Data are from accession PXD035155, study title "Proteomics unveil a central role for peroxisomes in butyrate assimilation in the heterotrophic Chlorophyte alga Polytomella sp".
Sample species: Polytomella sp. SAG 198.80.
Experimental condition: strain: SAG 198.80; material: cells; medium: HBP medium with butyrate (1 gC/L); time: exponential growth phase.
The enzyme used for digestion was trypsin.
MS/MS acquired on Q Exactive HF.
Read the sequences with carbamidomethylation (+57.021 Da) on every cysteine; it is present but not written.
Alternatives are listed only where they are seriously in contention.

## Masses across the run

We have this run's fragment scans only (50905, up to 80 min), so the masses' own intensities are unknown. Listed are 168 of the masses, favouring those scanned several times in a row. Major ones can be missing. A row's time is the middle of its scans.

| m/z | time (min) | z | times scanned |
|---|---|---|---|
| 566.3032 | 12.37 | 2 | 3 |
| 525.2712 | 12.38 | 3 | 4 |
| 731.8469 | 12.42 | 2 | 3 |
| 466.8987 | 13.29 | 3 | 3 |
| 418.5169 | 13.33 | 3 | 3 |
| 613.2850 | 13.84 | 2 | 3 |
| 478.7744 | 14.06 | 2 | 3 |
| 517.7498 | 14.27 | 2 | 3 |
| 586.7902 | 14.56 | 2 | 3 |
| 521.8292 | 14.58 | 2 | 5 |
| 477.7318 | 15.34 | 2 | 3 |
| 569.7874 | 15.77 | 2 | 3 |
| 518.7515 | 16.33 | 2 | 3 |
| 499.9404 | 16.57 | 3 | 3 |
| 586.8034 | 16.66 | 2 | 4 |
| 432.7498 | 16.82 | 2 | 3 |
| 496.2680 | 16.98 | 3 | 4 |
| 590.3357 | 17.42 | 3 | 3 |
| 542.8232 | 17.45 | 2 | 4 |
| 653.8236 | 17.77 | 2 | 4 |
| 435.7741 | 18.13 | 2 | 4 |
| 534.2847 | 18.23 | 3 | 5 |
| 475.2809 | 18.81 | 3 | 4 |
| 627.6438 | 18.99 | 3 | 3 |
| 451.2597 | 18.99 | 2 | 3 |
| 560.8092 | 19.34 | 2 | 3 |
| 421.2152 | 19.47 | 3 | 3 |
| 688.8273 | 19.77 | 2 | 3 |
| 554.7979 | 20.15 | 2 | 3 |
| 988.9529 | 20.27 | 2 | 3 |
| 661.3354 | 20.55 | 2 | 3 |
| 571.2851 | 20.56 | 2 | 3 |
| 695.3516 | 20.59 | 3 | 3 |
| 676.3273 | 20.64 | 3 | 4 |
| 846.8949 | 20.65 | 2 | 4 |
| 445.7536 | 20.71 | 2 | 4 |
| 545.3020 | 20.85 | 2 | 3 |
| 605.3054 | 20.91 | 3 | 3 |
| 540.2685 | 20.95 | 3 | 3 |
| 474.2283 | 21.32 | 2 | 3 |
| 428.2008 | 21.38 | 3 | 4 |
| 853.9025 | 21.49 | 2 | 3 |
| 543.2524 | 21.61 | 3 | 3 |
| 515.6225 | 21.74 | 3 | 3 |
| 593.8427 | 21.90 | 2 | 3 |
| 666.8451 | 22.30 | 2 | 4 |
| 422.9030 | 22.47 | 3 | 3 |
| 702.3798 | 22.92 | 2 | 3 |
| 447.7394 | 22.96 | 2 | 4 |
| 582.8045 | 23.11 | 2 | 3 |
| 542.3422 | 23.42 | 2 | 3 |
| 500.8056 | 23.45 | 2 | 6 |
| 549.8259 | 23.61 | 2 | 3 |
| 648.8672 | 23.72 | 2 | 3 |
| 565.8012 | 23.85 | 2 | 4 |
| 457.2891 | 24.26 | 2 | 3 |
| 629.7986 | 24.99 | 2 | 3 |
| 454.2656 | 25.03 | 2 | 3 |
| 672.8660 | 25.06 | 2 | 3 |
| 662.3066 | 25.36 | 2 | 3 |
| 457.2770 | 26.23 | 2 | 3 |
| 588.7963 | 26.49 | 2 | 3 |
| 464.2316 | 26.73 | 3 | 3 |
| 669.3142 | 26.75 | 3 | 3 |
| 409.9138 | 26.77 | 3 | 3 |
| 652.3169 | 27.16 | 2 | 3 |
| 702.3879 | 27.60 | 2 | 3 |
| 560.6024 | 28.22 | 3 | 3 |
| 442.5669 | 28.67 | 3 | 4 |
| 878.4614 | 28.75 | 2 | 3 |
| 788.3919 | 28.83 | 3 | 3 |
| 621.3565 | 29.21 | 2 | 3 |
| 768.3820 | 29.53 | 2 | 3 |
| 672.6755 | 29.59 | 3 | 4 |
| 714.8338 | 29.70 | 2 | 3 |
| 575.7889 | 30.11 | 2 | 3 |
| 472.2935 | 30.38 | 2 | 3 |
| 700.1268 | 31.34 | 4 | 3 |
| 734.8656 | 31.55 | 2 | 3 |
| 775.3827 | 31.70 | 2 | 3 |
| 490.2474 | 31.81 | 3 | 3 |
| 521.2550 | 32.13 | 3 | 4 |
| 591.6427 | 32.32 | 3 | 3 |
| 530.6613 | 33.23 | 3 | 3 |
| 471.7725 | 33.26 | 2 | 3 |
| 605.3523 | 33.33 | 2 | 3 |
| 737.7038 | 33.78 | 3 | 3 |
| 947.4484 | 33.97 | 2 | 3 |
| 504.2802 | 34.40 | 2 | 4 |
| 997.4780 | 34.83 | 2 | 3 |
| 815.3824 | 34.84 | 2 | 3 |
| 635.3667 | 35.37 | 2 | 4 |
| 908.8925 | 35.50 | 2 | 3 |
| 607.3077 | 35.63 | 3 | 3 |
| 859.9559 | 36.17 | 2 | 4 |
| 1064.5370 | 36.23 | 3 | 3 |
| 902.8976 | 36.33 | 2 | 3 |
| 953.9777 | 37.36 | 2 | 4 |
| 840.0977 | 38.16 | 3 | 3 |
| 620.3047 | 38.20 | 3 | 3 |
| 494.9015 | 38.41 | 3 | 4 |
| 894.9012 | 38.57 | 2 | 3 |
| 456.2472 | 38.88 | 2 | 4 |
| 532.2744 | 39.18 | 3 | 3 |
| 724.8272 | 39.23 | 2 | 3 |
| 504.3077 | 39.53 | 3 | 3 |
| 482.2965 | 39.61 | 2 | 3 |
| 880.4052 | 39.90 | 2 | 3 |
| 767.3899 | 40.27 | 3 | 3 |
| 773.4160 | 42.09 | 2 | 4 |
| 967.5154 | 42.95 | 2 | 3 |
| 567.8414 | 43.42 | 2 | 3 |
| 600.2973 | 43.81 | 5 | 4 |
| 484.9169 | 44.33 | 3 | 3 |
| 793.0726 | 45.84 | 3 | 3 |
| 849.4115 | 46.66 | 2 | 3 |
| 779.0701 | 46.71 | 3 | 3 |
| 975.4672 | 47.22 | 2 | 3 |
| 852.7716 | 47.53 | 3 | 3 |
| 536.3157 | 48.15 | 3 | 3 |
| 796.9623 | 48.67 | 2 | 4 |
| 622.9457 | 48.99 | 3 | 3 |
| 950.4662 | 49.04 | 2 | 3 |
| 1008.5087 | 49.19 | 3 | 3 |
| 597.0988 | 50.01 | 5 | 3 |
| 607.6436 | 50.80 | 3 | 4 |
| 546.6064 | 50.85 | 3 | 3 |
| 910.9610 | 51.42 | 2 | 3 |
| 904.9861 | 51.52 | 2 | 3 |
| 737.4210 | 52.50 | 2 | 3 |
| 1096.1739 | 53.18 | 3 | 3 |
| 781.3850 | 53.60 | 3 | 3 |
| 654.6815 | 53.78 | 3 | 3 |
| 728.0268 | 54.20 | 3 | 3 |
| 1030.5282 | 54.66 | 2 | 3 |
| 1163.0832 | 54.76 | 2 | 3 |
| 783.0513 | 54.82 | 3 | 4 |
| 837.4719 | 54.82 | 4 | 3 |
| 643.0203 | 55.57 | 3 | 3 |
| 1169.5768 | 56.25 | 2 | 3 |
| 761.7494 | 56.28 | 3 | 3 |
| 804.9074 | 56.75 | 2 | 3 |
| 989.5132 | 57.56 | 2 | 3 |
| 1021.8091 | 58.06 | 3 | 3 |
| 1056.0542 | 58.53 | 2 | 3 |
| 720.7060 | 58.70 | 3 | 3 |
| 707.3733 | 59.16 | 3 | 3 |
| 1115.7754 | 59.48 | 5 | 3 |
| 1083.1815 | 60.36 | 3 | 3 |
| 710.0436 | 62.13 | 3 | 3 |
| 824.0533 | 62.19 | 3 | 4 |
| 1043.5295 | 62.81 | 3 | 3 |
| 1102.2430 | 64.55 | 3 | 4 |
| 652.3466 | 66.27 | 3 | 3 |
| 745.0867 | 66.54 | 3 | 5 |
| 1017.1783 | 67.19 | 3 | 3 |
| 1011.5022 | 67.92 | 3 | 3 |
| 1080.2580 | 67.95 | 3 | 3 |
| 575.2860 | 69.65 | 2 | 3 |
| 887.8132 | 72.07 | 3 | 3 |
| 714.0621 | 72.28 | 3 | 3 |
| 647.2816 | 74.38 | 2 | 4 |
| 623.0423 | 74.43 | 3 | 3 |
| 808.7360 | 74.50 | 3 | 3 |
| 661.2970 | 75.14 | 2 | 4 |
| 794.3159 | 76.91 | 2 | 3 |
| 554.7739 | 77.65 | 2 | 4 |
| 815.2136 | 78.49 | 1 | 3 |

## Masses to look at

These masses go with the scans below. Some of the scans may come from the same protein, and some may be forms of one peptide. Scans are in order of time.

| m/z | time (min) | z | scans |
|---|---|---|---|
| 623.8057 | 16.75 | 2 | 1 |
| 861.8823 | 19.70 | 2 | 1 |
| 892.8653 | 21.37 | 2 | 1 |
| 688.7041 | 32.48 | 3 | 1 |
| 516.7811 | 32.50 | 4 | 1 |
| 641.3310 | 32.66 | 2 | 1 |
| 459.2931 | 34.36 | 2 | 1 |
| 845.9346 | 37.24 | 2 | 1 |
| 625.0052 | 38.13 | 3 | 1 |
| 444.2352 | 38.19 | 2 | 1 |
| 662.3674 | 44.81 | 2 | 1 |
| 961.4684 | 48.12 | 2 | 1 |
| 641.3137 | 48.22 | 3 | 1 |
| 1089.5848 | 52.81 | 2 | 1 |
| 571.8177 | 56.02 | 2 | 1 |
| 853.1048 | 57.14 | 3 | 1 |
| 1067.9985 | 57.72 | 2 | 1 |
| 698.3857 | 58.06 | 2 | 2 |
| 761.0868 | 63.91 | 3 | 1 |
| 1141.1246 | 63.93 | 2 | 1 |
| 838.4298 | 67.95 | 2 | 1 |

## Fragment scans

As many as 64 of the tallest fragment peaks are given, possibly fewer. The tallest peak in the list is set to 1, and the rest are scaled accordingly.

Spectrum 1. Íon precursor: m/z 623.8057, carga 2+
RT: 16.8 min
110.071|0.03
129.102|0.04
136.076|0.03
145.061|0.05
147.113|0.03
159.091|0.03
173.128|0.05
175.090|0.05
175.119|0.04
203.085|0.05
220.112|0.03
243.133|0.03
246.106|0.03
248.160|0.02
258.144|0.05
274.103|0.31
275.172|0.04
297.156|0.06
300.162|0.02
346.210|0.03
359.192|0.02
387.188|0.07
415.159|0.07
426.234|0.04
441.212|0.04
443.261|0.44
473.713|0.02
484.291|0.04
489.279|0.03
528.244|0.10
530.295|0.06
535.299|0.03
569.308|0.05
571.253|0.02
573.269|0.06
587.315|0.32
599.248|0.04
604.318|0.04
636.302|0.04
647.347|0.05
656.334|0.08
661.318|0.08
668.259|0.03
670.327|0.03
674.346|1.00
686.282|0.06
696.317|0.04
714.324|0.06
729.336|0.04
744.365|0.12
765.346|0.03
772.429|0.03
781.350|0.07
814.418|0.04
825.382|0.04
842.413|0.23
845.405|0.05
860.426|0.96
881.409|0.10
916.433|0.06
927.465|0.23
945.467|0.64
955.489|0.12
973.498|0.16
Possible peptides: none found

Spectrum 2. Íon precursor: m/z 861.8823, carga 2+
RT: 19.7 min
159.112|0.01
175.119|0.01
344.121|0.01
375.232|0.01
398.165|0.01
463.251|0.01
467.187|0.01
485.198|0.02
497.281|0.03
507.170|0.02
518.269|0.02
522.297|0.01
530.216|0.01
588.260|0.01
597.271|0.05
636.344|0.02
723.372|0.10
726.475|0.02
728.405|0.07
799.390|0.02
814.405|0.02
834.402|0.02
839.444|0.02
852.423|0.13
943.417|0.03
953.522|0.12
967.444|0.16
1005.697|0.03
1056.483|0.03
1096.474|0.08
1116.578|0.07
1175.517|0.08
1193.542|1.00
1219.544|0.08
Possible peptides: {"SVDGGNPEDESNFSIR": "99%"}
Source protein: tRNA (guanine-N(7)-)-methyltransferase non-catalytic subunit (PPAR00522_LOCUS13096, A0A7S0V9T9, Polytomella parva)
Fragment assignments: y1 175.119 | y3 375.232 | y4 522.297 | y5 636.344 | y6 723.372 | y7 852.423 | y8 967.444 | y9 1096.474 | y10 1193.542 | y10 2+ 597.271 | b6 530.216 | y7-H2O 834.402 | y10-H2O 1175.517 | y10-H2O 2+ 588.260 | b5-H2O 398.165 | a2 159.112

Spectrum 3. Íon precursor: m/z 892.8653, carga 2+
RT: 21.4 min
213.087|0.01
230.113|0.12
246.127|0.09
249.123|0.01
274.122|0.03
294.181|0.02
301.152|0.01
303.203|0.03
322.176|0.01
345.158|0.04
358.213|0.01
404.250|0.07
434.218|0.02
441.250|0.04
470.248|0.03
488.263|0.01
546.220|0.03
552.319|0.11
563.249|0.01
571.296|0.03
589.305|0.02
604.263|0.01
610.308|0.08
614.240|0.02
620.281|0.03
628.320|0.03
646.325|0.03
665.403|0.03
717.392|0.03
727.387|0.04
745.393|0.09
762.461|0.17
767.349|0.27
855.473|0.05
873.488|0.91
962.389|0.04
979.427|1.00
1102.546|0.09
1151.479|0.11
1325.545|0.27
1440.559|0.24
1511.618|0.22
Possible peptides: {"CLADSSGDPDFGEVCR": "99%"}
Source protein: Golgi apparatus protein 1 (PPAR00522_LOCUS1567, A0A7S0UQB4, Polytomella parva)
Fragment assignments: y3 434.218 | y5 620.281 | y6 767.349 | y8 979.427 | y10 1151.479 | y12 1325.545 | y13 1440.559 | y14 1511.618 | b2 274.122 | b3 345.158 | a2 246.127 | int(DP) 213.087 | int(PDFGE) 546.220

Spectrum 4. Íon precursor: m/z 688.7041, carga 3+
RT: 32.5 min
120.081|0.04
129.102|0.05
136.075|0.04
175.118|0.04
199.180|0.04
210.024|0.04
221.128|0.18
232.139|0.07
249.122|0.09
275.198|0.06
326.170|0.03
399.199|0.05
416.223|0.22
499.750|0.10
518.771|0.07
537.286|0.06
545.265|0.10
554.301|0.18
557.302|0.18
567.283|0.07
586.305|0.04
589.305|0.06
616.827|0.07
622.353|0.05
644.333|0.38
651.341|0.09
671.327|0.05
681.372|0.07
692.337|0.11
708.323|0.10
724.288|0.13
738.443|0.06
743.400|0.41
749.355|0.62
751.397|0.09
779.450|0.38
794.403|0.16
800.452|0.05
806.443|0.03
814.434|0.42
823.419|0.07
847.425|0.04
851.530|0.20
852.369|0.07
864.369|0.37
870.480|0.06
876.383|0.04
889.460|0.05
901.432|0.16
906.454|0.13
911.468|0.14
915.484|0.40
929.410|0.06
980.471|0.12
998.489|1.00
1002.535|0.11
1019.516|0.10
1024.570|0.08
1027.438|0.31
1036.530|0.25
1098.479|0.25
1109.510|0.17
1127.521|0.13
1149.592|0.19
Possible peptides: {"AHNKLELTELTAVSPLDGR": "99%"}
Source protein: Adenylosuccinate lyase (PPAR00522_LOCUS1278, A0A7S0Y9W8, Polytomella parva)
Fragment assignments: y1 175.118 | y2 232.139 | y5 557.302 | y6 644.333 | y7 743.400 | y8 814.434 | y9 915.484 | b7 806.443 | b9 1036.530 | b9 2+ 518.771 | b9-NH3 1019.516 | b11-H2O 2+ 616.827 | int(PLD) 326.170

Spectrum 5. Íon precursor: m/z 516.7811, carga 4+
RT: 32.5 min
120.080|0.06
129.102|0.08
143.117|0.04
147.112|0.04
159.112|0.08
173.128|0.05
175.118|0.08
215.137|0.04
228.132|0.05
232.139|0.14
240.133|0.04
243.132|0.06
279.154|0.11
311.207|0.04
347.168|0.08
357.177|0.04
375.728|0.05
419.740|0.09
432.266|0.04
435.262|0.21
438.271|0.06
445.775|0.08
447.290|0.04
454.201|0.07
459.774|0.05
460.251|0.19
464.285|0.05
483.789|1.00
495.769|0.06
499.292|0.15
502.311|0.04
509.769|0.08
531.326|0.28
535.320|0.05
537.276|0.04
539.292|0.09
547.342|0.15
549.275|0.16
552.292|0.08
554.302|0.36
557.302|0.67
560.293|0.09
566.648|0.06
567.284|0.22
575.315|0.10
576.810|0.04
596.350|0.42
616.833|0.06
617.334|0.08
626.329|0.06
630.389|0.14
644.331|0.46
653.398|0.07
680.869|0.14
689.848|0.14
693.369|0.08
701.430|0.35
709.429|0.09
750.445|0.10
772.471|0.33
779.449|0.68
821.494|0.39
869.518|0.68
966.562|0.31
The same neutral mass as scan 4, in a different charge state and at about the same time. Shared peaks include that scan's y1, y2, y5 and y6.
Possible peptides: {"AHNKLELTELTAVSPLDGR": "90%"}
Source protein: Adenylosuccinate lyase (PPAR00522_LOCUS1278, A0A7S0Y9W8, Polytomella parva)
Fragment assignments: y1 175.118 | y2 232.139 | y3 347.168 | y4 460.251 | y5 557.302 | y5 2+ 279.154 | y6 644.331 | b6 693.369 | b10 2+ 575.315 | y5-H2O 539.292 | y6-H2O 626.329 | b9-H2O 2+ 509.769 | b11-H2O 2+ 616.833 | b11-NH3 2+ 617.334

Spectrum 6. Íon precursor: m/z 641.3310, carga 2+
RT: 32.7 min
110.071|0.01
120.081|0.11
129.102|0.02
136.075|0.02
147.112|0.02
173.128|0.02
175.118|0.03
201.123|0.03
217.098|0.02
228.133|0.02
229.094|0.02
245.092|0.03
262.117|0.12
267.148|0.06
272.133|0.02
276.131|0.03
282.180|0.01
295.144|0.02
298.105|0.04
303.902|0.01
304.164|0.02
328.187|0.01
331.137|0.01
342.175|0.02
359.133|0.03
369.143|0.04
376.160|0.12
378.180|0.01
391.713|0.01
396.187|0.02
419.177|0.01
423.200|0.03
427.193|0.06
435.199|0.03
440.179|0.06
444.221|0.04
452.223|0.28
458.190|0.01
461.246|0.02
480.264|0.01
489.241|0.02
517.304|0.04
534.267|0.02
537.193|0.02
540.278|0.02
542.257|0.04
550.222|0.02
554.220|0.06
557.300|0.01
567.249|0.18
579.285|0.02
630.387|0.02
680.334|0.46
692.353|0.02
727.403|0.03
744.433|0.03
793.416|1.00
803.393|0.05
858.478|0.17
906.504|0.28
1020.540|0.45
Possible peptides: {"FNNILIDYNR": "99%"}
Source protein: Adenylosuccinate lyase (PPAR00522_LOCUS1278, A0A7S0Y9W8, Polytomella parva)
Fragment assignments: y1 175.118 | y3 452.223 | y4 567.249 | y5 680.334 | y6 793.416 | y7 906.504 | y8 1020.540 | b2 262.117 | b3 376.160 | b4 489.241 | y2-NH3 272.133 | y3-NH3 435.199 | y4-NH3 550.222 | b2-NH3 245.092 | b3-NH3 359.133 | a4 461.246 | int(NI) 228.133 | int(NN) 229.094 | int(NNI) 342.175 | F immonium 120.081 | Y immonium 136.075

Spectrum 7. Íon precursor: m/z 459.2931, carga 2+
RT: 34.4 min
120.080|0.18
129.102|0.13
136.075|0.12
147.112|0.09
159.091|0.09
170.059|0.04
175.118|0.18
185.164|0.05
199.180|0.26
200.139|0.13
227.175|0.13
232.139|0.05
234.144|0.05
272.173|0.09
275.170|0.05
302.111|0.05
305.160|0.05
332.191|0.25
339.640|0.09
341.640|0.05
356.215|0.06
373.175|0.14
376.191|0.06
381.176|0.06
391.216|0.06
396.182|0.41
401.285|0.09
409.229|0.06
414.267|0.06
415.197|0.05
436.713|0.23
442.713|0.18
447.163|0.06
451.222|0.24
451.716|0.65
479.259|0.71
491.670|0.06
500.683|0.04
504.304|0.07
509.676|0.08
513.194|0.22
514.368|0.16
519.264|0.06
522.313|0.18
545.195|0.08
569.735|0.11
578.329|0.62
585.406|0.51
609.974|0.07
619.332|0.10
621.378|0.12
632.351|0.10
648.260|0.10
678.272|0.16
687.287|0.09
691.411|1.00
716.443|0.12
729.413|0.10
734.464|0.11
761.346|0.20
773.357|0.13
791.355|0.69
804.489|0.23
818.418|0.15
Possible peptides: {"IILNFVAK": "65%"}
Source protein: Fungal lipase-type domain-containing protein (PPAR00522_LOCUS1032, A0A7S0UJQ3, Polytomella parva), if the peptide is right
Fragment assignments: y1 147.112 | y5 578.329 | y6 691.411 | y7 804.489 | b2 227.175 | y1-H2O 129.102 | y2-H2O 200.139 | a2 199.180 | F immonium 120.080

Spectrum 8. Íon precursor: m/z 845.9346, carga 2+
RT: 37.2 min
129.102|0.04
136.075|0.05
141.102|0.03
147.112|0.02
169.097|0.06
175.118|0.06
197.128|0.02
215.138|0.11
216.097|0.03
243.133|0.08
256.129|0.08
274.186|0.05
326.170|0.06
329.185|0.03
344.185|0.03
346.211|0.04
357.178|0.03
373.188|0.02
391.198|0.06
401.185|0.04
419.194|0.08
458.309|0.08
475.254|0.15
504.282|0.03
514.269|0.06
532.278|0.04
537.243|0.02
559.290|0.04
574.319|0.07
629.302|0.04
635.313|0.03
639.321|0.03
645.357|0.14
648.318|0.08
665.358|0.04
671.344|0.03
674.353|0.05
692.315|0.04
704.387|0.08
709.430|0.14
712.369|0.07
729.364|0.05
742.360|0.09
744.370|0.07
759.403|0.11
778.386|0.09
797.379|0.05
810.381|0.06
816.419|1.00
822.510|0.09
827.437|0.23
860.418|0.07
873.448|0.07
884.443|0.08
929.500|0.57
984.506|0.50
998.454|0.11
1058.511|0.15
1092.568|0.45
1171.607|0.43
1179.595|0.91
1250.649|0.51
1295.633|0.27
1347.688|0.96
Possible peptides: {"ELTPASYIGNAVEQAK": "99%"}
Source protein: Adenylosuccinate lyase (PPAR00522_LOCUS1278, A0A7S0Y9W8, Polytomella parva)
Fragment assignments: y1 147.112 | y3 346.211 | y4 475.254 | y5 574.319 | y6 645.357 | y7 759.403 | y8 816.419 | y9 929.500 | y10 1092.568 | y11 1179.595 | y12 1250.649 | y13 1347.688 | y13 2+ 674.353 | b2 243.133 | b3 344.185 | y1-H2O 129.102 | y3-NH3 329.185 | y7-NH3 742.360 | b3-H2O 326.170 | b7-H2O 744.370 | a2 215.138 | int(PA-CO) 141.102 | int(PA) 169.097 | int(PAS) 256.129 | int(VEQ) 357.178 | int(PASY) 419.194 | int(PASYI) 532.278 | Y immonium 136.075

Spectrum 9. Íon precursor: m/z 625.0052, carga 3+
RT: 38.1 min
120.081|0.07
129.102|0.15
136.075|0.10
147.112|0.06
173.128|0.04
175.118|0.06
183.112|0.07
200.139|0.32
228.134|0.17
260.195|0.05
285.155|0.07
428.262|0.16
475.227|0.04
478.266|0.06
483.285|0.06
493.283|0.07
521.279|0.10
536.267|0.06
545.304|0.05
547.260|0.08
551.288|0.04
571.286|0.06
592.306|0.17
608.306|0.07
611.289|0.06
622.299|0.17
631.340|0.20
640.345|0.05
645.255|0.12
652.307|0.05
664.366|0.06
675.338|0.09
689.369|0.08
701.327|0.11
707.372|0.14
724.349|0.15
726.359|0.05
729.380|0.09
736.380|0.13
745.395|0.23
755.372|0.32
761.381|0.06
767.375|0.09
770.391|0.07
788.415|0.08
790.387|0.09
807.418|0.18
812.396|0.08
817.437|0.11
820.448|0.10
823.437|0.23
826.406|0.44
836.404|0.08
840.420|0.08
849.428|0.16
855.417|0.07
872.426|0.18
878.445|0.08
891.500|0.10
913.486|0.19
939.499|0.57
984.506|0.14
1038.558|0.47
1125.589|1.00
Possible peptides: {"NLGVGLGHSVLAYNSMLK": "99%"}
Source protein: Adenylosuccinate lyase (PPAR00522_LOCUS1278, A0A7S0Y9W8, Polytomella parva)
Fragment assignments: y1 147.112 | y2 260.195 | y4 478.266 | y5 592.306 | y6 755.372 | y7 826.406 | y8 939.499 | y9 1038.558 | y10 1125.589 | y14 2+ 745.395 | y16 2+ 823.437 | b2 228.134 | b3 285.155 | b16 2+ 807.418 | y1-H2O 129.102 | y14-H2O 2+ 736.380 | b9-H2O 817.437 | b14-H2O 2+ 689.369 | a2 200.139 | Y immonium 136.075

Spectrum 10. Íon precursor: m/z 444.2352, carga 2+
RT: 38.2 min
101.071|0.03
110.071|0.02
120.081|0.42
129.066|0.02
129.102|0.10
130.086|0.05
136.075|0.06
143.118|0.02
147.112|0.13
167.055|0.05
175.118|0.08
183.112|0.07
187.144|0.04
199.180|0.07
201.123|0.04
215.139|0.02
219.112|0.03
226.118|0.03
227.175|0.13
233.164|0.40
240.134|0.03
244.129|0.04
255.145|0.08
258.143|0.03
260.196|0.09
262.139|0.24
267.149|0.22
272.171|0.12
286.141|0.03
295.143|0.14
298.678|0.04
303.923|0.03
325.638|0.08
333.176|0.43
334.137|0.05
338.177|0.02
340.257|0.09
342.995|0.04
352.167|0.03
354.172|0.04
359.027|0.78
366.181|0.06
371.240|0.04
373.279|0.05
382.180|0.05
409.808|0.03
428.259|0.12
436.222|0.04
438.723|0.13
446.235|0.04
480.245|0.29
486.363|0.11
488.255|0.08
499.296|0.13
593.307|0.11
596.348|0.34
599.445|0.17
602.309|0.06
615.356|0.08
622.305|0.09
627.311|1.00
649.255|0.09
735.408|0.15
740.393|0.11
Possible peptides: {"FIFFADK": "99%"}
Source protein: tRNA (guanine-N(7)-)-methyltransferase non-catalytic subunit (PPAR00522_LOCUS13096, A0A7S0V9T9, Polytomella parva)
Fragment assignments: y1 147.112 | y2 262.139 | y3 333.176 | y4 480.245 | y5 627.311 | y6 740.393 | y1-H2O 129.102 | y1-NH3 130.086 | y2-H2O 244.129 | a2 233.164 | int(FAD) 334.137 | int(FFA) 366.181 | F immonium 120.081

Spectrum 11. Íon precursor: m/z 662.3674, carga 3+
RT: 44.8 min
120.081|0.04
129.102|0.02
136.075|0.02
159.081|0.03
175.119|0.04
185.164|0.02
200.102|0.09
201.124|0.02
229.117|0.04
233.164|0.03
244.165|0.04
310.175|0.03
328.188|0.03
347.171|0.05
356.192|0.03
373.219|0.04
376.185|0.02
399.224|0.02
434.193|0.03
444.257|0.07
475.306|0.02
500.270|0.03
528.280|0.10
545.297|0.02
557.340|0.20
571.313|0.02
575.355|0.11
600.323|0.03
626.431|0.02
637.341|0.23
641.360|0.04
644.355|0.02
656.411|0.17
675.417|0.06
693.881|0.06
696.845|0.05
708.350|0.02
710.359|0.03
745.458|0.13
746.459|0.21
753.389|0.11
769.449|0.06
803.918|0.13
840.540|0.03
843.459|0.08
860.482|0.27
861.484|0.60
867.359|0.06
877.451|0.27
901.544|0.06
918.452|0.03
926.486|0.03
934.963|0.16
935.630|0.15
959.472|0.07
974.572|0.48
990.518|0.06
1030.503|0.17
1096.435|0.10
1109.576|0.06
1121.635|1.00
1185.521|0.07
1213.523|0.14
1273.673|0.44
Possible peptides: {"TGLEVVLPSVFDKDAVAPK": "90%"}
Source protein: tRNA (guanine-N(7)-)-methyltransferase non-catalytic subunit (PPAR00522_LOCUS13096, A0A7S0V9T9, Polytomella parva)
Fragment assignments: y2 244.165 | y8 843.459 | y9 990.518 | y10 2+ 545.297 | y12 1273.673 | y12 2+ 637.341 | y13 2+ 693.881 | b5 500.270 | y1-H2O 129.102 | F immonium 120.081

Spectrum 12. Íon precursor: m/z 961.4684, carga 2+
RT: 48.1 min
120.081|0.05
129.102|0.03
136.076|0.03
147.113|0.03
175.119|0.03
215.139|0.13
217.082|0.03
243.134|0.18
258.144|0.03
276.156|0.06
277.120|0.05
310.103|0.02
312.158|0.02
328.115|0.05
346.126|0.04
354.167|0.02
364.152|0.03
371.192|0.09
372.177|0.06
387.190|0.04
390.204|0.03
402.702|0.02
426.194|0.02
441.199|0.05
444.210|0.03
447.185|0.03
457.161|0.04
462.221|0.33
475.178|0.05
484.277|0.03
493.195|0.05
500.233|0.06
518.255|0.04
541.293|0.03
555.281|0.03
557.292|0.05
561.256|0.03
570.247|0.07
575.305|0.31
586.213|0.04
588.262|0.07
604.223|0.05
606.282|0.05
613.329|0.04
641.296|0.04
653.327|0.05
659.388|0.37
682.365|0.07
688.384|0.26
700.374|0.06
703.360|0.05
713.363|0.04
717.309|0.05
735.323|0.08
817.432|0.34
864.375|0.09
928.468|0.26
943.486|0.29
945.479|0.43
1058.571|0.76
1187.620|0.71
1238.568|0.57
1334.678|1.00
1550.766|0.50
Possible peptides: {"LEESEFELQELLGEEK": "99%"}
Source protein: ADP-ribosylation factor-like protein 3 (PPAR00522_LOCUS6771, A0A7S0YB38, Polytomella parva)
Fragment assignments: y1 147.113 | y2 276.156 | y4 462.221 | y5 575.305 | y6 688.384 | y7 817.432 | y8 945.479 | y9 1058.571 | y10 1187.620 | y11 1334.678 | y13 1550.766 | b2 243.134 | b3 372.177 | b5 588.262 | b6 735.323 | b7 864.375 | y1-H2O 129.102 | y2-H2O 258.144 | y3-H2O 387.190 | y4-H2O 444.210 | y5-H2O 557.292 | y8-NH3 928.468 | b3-H2O 354.167 | b4-H2O 441.199 | b5-H2O 570.247 | b6-H2O 717.309 | a2 215.139 | int(ES) 217.082 | int(EF) 277.120 | int(EES-H2O) 328.115 | int(EES) 346.126 | int(SEF) 364.152 | int(ELQ) 371.192 | int(FEL) 390.204 | int(LQEL) 484.277 | int(ESEF) 493.195 | int(ELQE) 500.233 | F immonium 120.081

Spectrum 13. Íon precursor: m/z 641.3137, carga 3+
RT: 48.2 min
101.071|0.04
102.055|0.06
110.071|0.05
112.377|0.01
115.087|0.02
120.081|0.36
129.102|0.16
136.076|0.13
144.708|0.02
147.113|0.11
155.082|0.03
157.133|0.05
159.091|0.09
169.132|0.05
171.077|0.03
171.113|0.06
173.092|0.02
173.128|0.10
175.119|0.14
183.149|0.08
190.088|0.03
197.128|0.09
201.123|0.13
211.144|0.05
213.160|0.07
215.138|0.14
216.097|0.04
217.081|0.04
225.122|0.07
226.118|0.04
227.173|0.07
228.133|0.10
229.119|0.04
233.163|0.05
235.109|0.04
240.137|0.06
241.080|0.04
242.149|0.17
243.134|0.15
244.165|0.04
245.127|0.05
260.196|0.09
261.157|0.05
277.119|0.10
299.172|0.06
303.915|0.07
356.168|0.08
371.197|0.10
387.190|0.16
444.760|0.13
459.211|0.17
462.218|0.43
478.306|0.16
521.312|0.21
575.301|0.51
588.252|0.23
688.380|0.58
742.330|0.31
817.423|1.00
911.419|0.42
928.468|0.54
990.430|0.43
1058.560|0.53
The same neutral mass as scan 12, at another charge and at about the same time. The peaks in common include scan 12's b2, b5, y1, y4, y5, y6, y7 and y9.
Possible peptides: {"LEESEFELQELLGEEK": "99%"}
Source protein: ADP-ribosylation factor-like protein 3 (PPAR00522_LOCUS6771, A0A7S0YB38, Polytomella parva)
Fragment assignments: y1 147.113 | y4 462.218 | y5 575.301 | y6 688.380 | y7 817.423 | y9 1058.560 | b2 243.134 | b4 459.211 | b5 588.252 | y1-H2O 129.102 | y3-H2O 387.190 | y8-NH3 928.468 | b2-H2O 225.122 | a2 215.138 | int(LG) 171.113 | int(ES) 217.081 | int(LL) 227.173 | int(LQ) 242.149 | int(EF) 277.119 | Q immonium 101.071 | E immonium 102.055 | F immonium 120.081

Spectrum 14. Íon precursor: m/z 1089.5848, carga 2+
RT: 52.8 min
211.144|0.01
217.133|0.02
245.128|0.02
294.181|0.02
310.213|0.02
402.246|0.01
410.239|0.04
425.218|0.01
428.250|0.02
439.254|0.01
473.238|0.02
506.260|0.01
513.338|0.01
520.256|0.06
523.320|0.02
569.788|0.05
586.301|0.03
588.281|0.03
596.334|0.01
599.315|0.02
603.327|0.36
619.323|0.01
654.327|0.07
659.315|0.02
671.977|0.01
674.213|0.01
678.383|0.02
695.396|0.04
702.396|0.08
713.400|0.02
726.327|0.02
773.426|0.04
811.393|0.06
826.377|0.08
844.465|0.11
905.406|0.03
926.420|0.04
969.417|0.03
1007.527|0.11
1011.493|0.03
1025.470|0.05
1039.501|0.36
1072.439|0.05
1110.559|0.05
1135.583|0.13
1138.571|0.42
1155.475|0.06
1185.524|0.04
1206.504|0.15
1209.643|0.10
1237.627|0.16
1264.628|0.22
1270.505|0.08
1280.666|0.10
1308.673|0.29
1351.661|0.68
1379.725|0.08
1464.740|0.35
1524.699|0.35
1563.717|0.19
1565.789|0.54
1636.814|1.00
Possible peptides: {"IVNTLATLSEQYAAVPMLSR at M+1": "99%"}
Source protein: Adenylosuccinate lyase (PPAR00522_LOCUS1278, A0A7S0Y9W8, Polytomella parva)
Fragment assignments: y5 603.327 | y6 702.396 | y7 773.426 | y8 844.465 | y9 1007.527 | y10 1135.583 | y11 1264.628 | y12 1351.661 | y13 1464.740 | y14 1565.789 | y15 1636.814 | b4 428.250 | y5-NH3 586.301 | b4-H2O 410.239 | b5-H2O 523.320 | b7-H2O 695.396 | int(ML-CO) 217.133 | int(ML) 245.128

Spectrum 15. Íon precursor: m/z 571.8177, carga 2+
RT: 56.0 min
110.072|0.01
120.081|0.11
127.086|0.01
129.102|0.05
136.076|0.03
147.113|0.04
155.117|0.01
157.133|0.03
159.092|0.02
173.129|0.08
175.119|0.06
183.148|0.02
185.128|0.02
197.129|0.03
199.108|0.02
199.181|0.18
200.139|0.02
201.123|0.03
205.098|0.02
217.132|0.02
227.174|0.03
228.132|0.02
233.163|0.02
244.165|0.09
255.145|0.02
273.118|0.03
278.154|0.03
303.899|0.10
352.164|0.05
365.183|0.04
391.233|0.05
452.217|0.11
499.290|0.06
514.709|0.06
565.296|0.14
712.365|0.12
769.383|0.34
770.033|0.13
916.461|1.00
Possible peptides: {"LLFGFM[Oxidation]LASK": "80%"}
Source protein: Dynein heavy chain (PPAR00522_LOCUS19472, A0A7S0YQK2, Polytomella parva), if the peptide is right
Fragment assignments: y1 147.113 | y5 565.296 | y6 712.365 | y7 769.383 | y8 916.461 | b2 227.174 | y1-H2O 129.102 | a2 199.181 | int(LA-CO) 157.133 | int(LA) 185.128 | int(FGF) 352.164 | F immonium 120.081

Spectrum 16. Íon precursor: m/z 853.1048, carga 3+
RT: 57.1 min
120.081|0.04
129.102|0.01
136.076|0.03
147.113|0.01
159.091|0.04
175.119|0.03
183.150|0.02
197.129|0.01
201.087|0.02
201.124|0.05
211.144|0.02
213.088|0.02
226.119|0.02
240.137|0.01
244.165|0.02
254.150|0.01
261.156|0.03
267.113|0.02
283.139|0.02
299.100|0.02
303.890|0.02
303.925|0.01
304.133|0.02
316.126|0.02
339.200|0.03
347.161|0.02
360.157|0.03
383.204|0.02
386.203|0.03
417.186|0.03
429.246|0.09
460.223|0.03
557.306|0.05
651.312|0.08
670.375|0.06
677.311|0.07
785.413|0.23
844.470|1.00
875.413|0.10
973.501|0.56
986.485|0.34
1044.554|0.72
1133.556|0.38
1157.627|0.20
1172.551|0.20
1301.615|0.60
Possible peptides: {"RLATDLDNSWEVLAEPIQTVMR": "99%"}
Source protein: Adenylosuccinate lyase (PPAR00522_LOCUS1278, A0A7S0Y9W8, Polytomella parva)
Fragment assignments: y1 175.119 | y7 844.470 | y8 973.501 | y9 1044.554 | y10 1157.627 | b5 557.306 | b6 670.375 | b7 785.413 | b9 986.485 | b10 1172.551 | b11 1301.615 | b11 2+ 651.312 | int(PI-CO) 183.150 | int(AE) 201.087 | int(TV) 201.124 | int(PI) 211.144 | int(WE) 316.126 | int(PIQ) 339.200 | int(QTVM) 460.223 | W immonium 159.091

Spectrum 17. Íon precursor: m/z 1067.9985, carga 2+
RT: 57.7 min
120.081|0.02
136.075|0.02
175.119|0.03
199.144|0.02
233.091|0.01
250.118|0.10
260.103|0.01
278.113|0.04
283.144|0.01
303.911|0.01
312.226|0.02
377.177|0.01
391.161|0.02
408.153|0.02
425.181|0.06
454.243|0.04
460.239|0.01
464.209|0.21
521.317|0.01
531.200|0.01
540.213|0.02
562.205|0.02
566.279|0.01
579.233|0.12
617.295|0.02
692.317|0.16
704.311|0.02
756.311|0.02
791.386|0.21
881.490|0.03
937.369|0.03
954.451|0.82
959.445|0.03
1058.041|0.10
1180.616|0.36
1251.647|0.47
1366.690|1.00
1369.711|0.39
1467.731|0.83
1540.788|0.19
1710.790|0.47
Possible peptides: {"NYFDQTDALIYVIDSSDR": "99%"}
Source protein: ADP-ribosylation factor-like protein 3 (PPAR00522_LOCUS6771, A0A7S0YB38, Polytomella parva)
Fragment assignments: y1 175.119 | y3 377.177 | y4 464.209 | y5 579.233 | y6 692.317 | y7 791.386 | y8 954.451 | y10 1180.616 | y11 1251.647 | y12 1366.690 | y13 1467.731 | b2 278.113 | b3 425.181 | b4 540.213 | y5-NH3 562.205 | b2-H2O 260.103 | b3-NH3 408.153 | b8-H2O 937.369 | a2 250.118 | int(FDQ) 391.161 | F immonium 120.081 | Y immonium 136.075

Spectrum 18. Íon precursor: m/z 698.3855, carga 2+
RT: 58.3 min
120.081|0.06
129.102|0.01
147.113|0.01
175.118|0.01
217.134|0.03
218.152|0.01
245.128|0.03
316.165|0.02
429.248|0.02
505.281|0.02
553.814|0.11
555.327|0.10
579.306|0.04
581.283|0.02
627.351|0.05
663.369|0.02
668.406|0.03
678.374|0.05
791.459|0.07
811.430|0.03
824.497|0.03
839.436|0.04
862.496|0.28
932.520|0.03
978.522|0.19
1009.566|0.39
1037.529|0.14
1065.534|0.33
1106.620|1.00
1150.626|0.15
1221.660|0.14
Possible peptides: unidentified

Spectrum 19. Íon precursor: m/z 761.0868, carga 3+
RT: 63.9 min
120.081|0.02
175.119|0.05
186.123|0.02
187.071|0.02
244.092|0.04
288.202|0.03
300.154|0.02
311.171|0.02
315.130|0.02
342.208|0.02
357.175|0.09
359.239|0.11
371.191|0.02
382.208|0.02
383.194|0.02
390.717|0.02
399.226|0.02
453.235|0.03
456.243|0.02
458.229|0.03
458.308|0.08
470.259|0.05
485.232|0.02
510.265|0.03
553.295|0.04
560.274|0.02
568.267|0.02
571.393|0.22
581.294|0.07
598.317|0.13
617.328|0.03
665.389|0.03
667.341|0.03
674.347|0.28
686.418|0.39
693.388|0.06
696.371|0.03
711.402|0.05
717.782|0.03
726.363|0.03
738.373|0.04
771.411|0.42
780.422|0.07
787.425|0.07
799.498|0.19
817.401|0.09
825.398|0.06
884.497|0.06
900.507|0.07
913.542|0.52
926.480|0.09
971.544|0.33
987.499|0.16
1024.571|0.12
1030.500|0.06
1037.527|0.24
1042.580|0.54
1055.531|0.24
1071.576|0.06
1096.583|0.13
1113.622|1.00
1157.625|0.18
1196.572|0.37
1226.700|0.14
Possible peptides: {"QDLIGALSAGEIAENLDLVAIR": "99%"}
Source protein: ADP-ribosylation factor-like protein 3 (PPAR00522_LOCUS6771, A0A7S0YB38, Polytomella parva)
Fragment assignments: y1 175.119 | y2 288.202 | y3 359.239 | y4 458.308 | y5 571.393 | y6 686.418 | y7 799.498 | y8 913.542 | y9 1042.580 | y10 1113.622 | y11 1226.700 | b2 244.092 | b3 357.175 | b4 470.259 | b6 598.317 | b7 711.402 | b10 926.480 | b11 1055.531 | y3-NH3 342.208 | y9-H2O 1024.571 | y10-NH3 1096.583 | b4-NH3 453.235 | b6-NH3 581.294 | b7-H2O 693.388 | b8-H2O 780.422 | b11-H2O 1037.527 | int(GE) 187.071 | int(GEI) 300.154 | int(AEN) 315.130 | int(AGEI) 371.191 | int(DLIG) 399.226 | int(NLDL) 456.243

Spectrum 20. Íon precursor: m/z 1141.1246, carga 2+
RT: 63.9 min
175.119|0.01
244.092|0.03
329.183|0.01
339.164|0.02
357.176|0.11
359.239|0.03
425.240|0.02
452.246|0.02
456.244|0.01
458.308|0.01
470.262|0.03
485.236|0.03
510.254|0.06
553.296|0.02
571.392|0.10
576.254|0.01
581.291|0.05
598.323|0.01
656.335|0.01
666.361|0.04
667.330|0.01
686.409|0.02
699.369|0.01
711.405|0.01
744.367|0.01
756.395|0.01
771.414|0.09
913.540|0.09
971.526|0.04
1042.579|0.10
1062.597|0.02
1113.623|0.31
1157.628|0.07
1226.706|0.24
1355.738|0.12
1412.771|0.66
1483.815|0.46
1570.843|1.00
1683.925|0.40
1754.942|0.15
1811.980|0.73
The same neutral mass as scan 19, in a different charge state and at about the same time. Shared peaks include scan 19's y3, y4, y5, y6, y8, y9, y10 and y11.
Possible peptides: {"QDLIGALSAGEIAENLDLVAIR": "99%"}
Source protein: ADP-ribosylation factor-like protein 3 (PPAR00522_LOCUS6771, A0A7S0YB38, Polytomella parva)
Fragment assignments: y1 175.119 | y3 359.239 | y4 458.308 | y5 571.392 | y6 686.409 | y8 913.540 | y9 1042.579 | y10 1113.623 | y11 1226.706 | y12 1355.738 | y13 1412.771 | y14 1483.815 | y15 1570.843 | y16 1683.925 | y17 1754.942 | y18 1811.980 | b2 244.092 | b3 357.176 | b4 470.262 | b6 598.323 | b7 711.405 | b3-H2O 339.164 | b4-H2O 452.246 | b5-NH3 510.254 | b6-NH3 581.291 | a3 329.183 | int(NLDL) 456.244

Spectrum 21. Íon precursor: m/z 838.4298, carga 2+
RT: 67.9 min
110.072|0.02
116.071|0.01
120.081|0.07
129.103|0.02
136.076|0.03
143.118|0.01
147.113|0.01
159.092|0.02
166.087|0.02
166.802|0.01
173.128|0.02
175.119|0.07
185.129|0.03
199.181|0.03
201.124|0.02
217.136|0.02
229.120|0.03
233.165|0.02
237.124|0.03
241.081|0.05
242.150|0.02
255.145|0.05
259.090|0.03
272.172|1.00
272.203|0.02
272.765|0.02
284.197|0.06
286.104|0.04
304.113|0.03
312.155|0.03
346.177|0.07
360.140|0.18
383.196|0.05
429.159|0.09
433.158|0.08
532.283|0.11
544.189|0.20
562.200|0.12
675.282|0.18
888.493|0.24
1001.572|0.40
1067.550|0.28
Possible peptides: {"[Acetyl]-SETSDLIQFLLDPR": "99%"}
Source protein: Protein HGH1 homolog (PPAR00522_LOCUS2168, A0A7S0YAH4, Polytomella parva)
Fragment assignments: y1 175.119 | y2 272.172 | y7 888.493 | y8 1001.572 | b2 259.090 | b3 360.140 | b5 562.200 | b6 675.282 | y2-NH3 255.145 | b2-H2O 241.081 | b4-H2O 429.159 | b5-H2O 544.189 | int(DL-CO) 201.124 | int(DL) 229.120 | int(IQ) 242.150 | int(TSD-H2O) 286.104 | int(TSD) 304.113 | int(ETSD) 433.158 | F immonium 120.081

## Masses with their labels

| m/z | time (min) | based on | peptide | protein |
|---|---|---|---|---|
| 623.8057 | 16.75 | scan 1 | unknown | - |
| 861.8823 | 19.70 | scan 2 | SVDGGNPEDESNFSIR | tRNA (guanine-N(7)-)-methyltransferase non-catalytic subunit (A0A7S0V9T9) |
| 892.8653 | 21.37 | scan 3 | CLADSSGDPDFGEVCR | Golgi apparatus protein 1 (A0A7S0UQB4) |
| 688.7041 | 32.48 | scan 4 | AHNKLELTELTAVSPLDGR | Adenylosuccinate lyase (A0A7S0Y9W8) |
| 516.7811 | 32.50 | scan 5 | AHNKLELTELTAVSPLDGR | Adenylosuccinate lyase (A0A7S0Y9W8) |
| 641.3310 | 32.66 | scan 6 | FNNILIDYNR | Adenylosuccinate lyase (A0A7S0Y9W8) |
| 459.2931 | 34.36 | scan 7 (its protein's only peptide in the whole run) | IILNFVAK (uncertain) | Fungal lipase-type domain-containing protein (A0A7S0UJQ3), if the peptide is right (rests on one peptide) |
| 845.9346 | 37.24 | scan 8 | ELTPASYIGNAVEQAK | Adenylosuccinate lyase (A0A7S0Y9W8) |
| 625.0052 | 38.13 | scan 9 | NLGVGLGHSVLAYNSMLK | Adenylosuccinate lyase (A0A7S0Y9W8) |
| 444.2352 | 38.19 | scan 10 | FIFFADK | tRNA (guanine-N(7)-)-methyltransferase non-catalytic subunit (A0A7S0V9T9) |
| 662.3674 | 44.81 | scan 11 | TGLEVVLPSVFDKDAVAPK | tRNA (guanine-N(7)-)-methyltransferase non-catalytic subunit (A0A7S0V9T9) |
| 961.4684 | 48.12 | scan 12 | LEESEFELQELLGEEK | ADP-ribosylation factor-like protein 3 (A0A7S0YB38) |
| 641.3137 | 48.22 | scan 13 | LEESEFELQELLGEEK | ADP-ribosylation factor-like protein 3 (A0A7S0YB38) |
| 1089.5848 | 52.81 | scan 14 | IVNTLATLSEQYAAVPMLSR at M+1 | Adenylosuccinate lyase (A0A7S0Y9W8) |
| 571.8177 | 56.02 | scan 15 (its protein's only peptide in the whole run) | LLFGFM[Oxidation]LASK (uncertain) | Dynein heavy chain (A0A7S0YQK2), if the peptide is right (rests on one peptide) |
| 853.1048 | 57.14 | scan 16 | RLATDLDNSWEVLAEPIQTVMR | Adenylosuccinate lyase (A0A7S0Y9W8) |
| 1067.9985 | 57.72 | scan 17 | NYFDQTDALIYVIDSSDR | ADP-ribosylation factor-like protein 3 (A0A7S0YB38) |
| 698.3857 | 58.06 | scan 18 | unknown | - |
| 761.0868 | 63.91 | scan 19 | QDLIGALSAGEIAENLDLVAIR | ADP-ribosylation factor-like protein 3 (A0A7S0YB38) |
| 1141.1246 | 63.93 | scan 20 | QDLIGALSAGEIAENLDLVAIR | ADP-ribosylation factor-like protein 3 (A0A7S0YB38) |
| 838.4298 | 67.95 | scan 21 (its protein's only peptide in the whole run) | [Acetyl]-SETSDLIQFLLDPR | Protein HGH1 homolog (A0A7S0YAH4) (rests on one peptide) |

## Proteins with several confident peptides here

- Scans 2, 10 and 11: 3 peptides of tRNA (guanine-N(7)-)-methyltransferase non-catalytic subunit (PPAR00522_LOCUS13096, A0A7S0V9T9, Polytomella parva). These scans cover residues 58-76, 81-96 and 147-153 of its 535 residues.
- Scans 4, 5, 6, 8, 9, 14 and 16: 6 peptides of Adenylosuccinate lyase (PPAR00522_LOCUS1278, A0A7S0Y9W8, Polytomella parva). These scans cover residues 54-72, 207-226, 321-330, 402-419, 430-451 and 496-511 of its 517 residues.
- Scans 12, 13, 17, 19 and 20: 3 peptides of ADP-ribosylation factor-like protein 3 (PPAR00522_LOCUS6771, A0A7S0YB38, Polytomella parva). These scans cover residues 79-96, 99-114 and 127-148 of its 177 residues.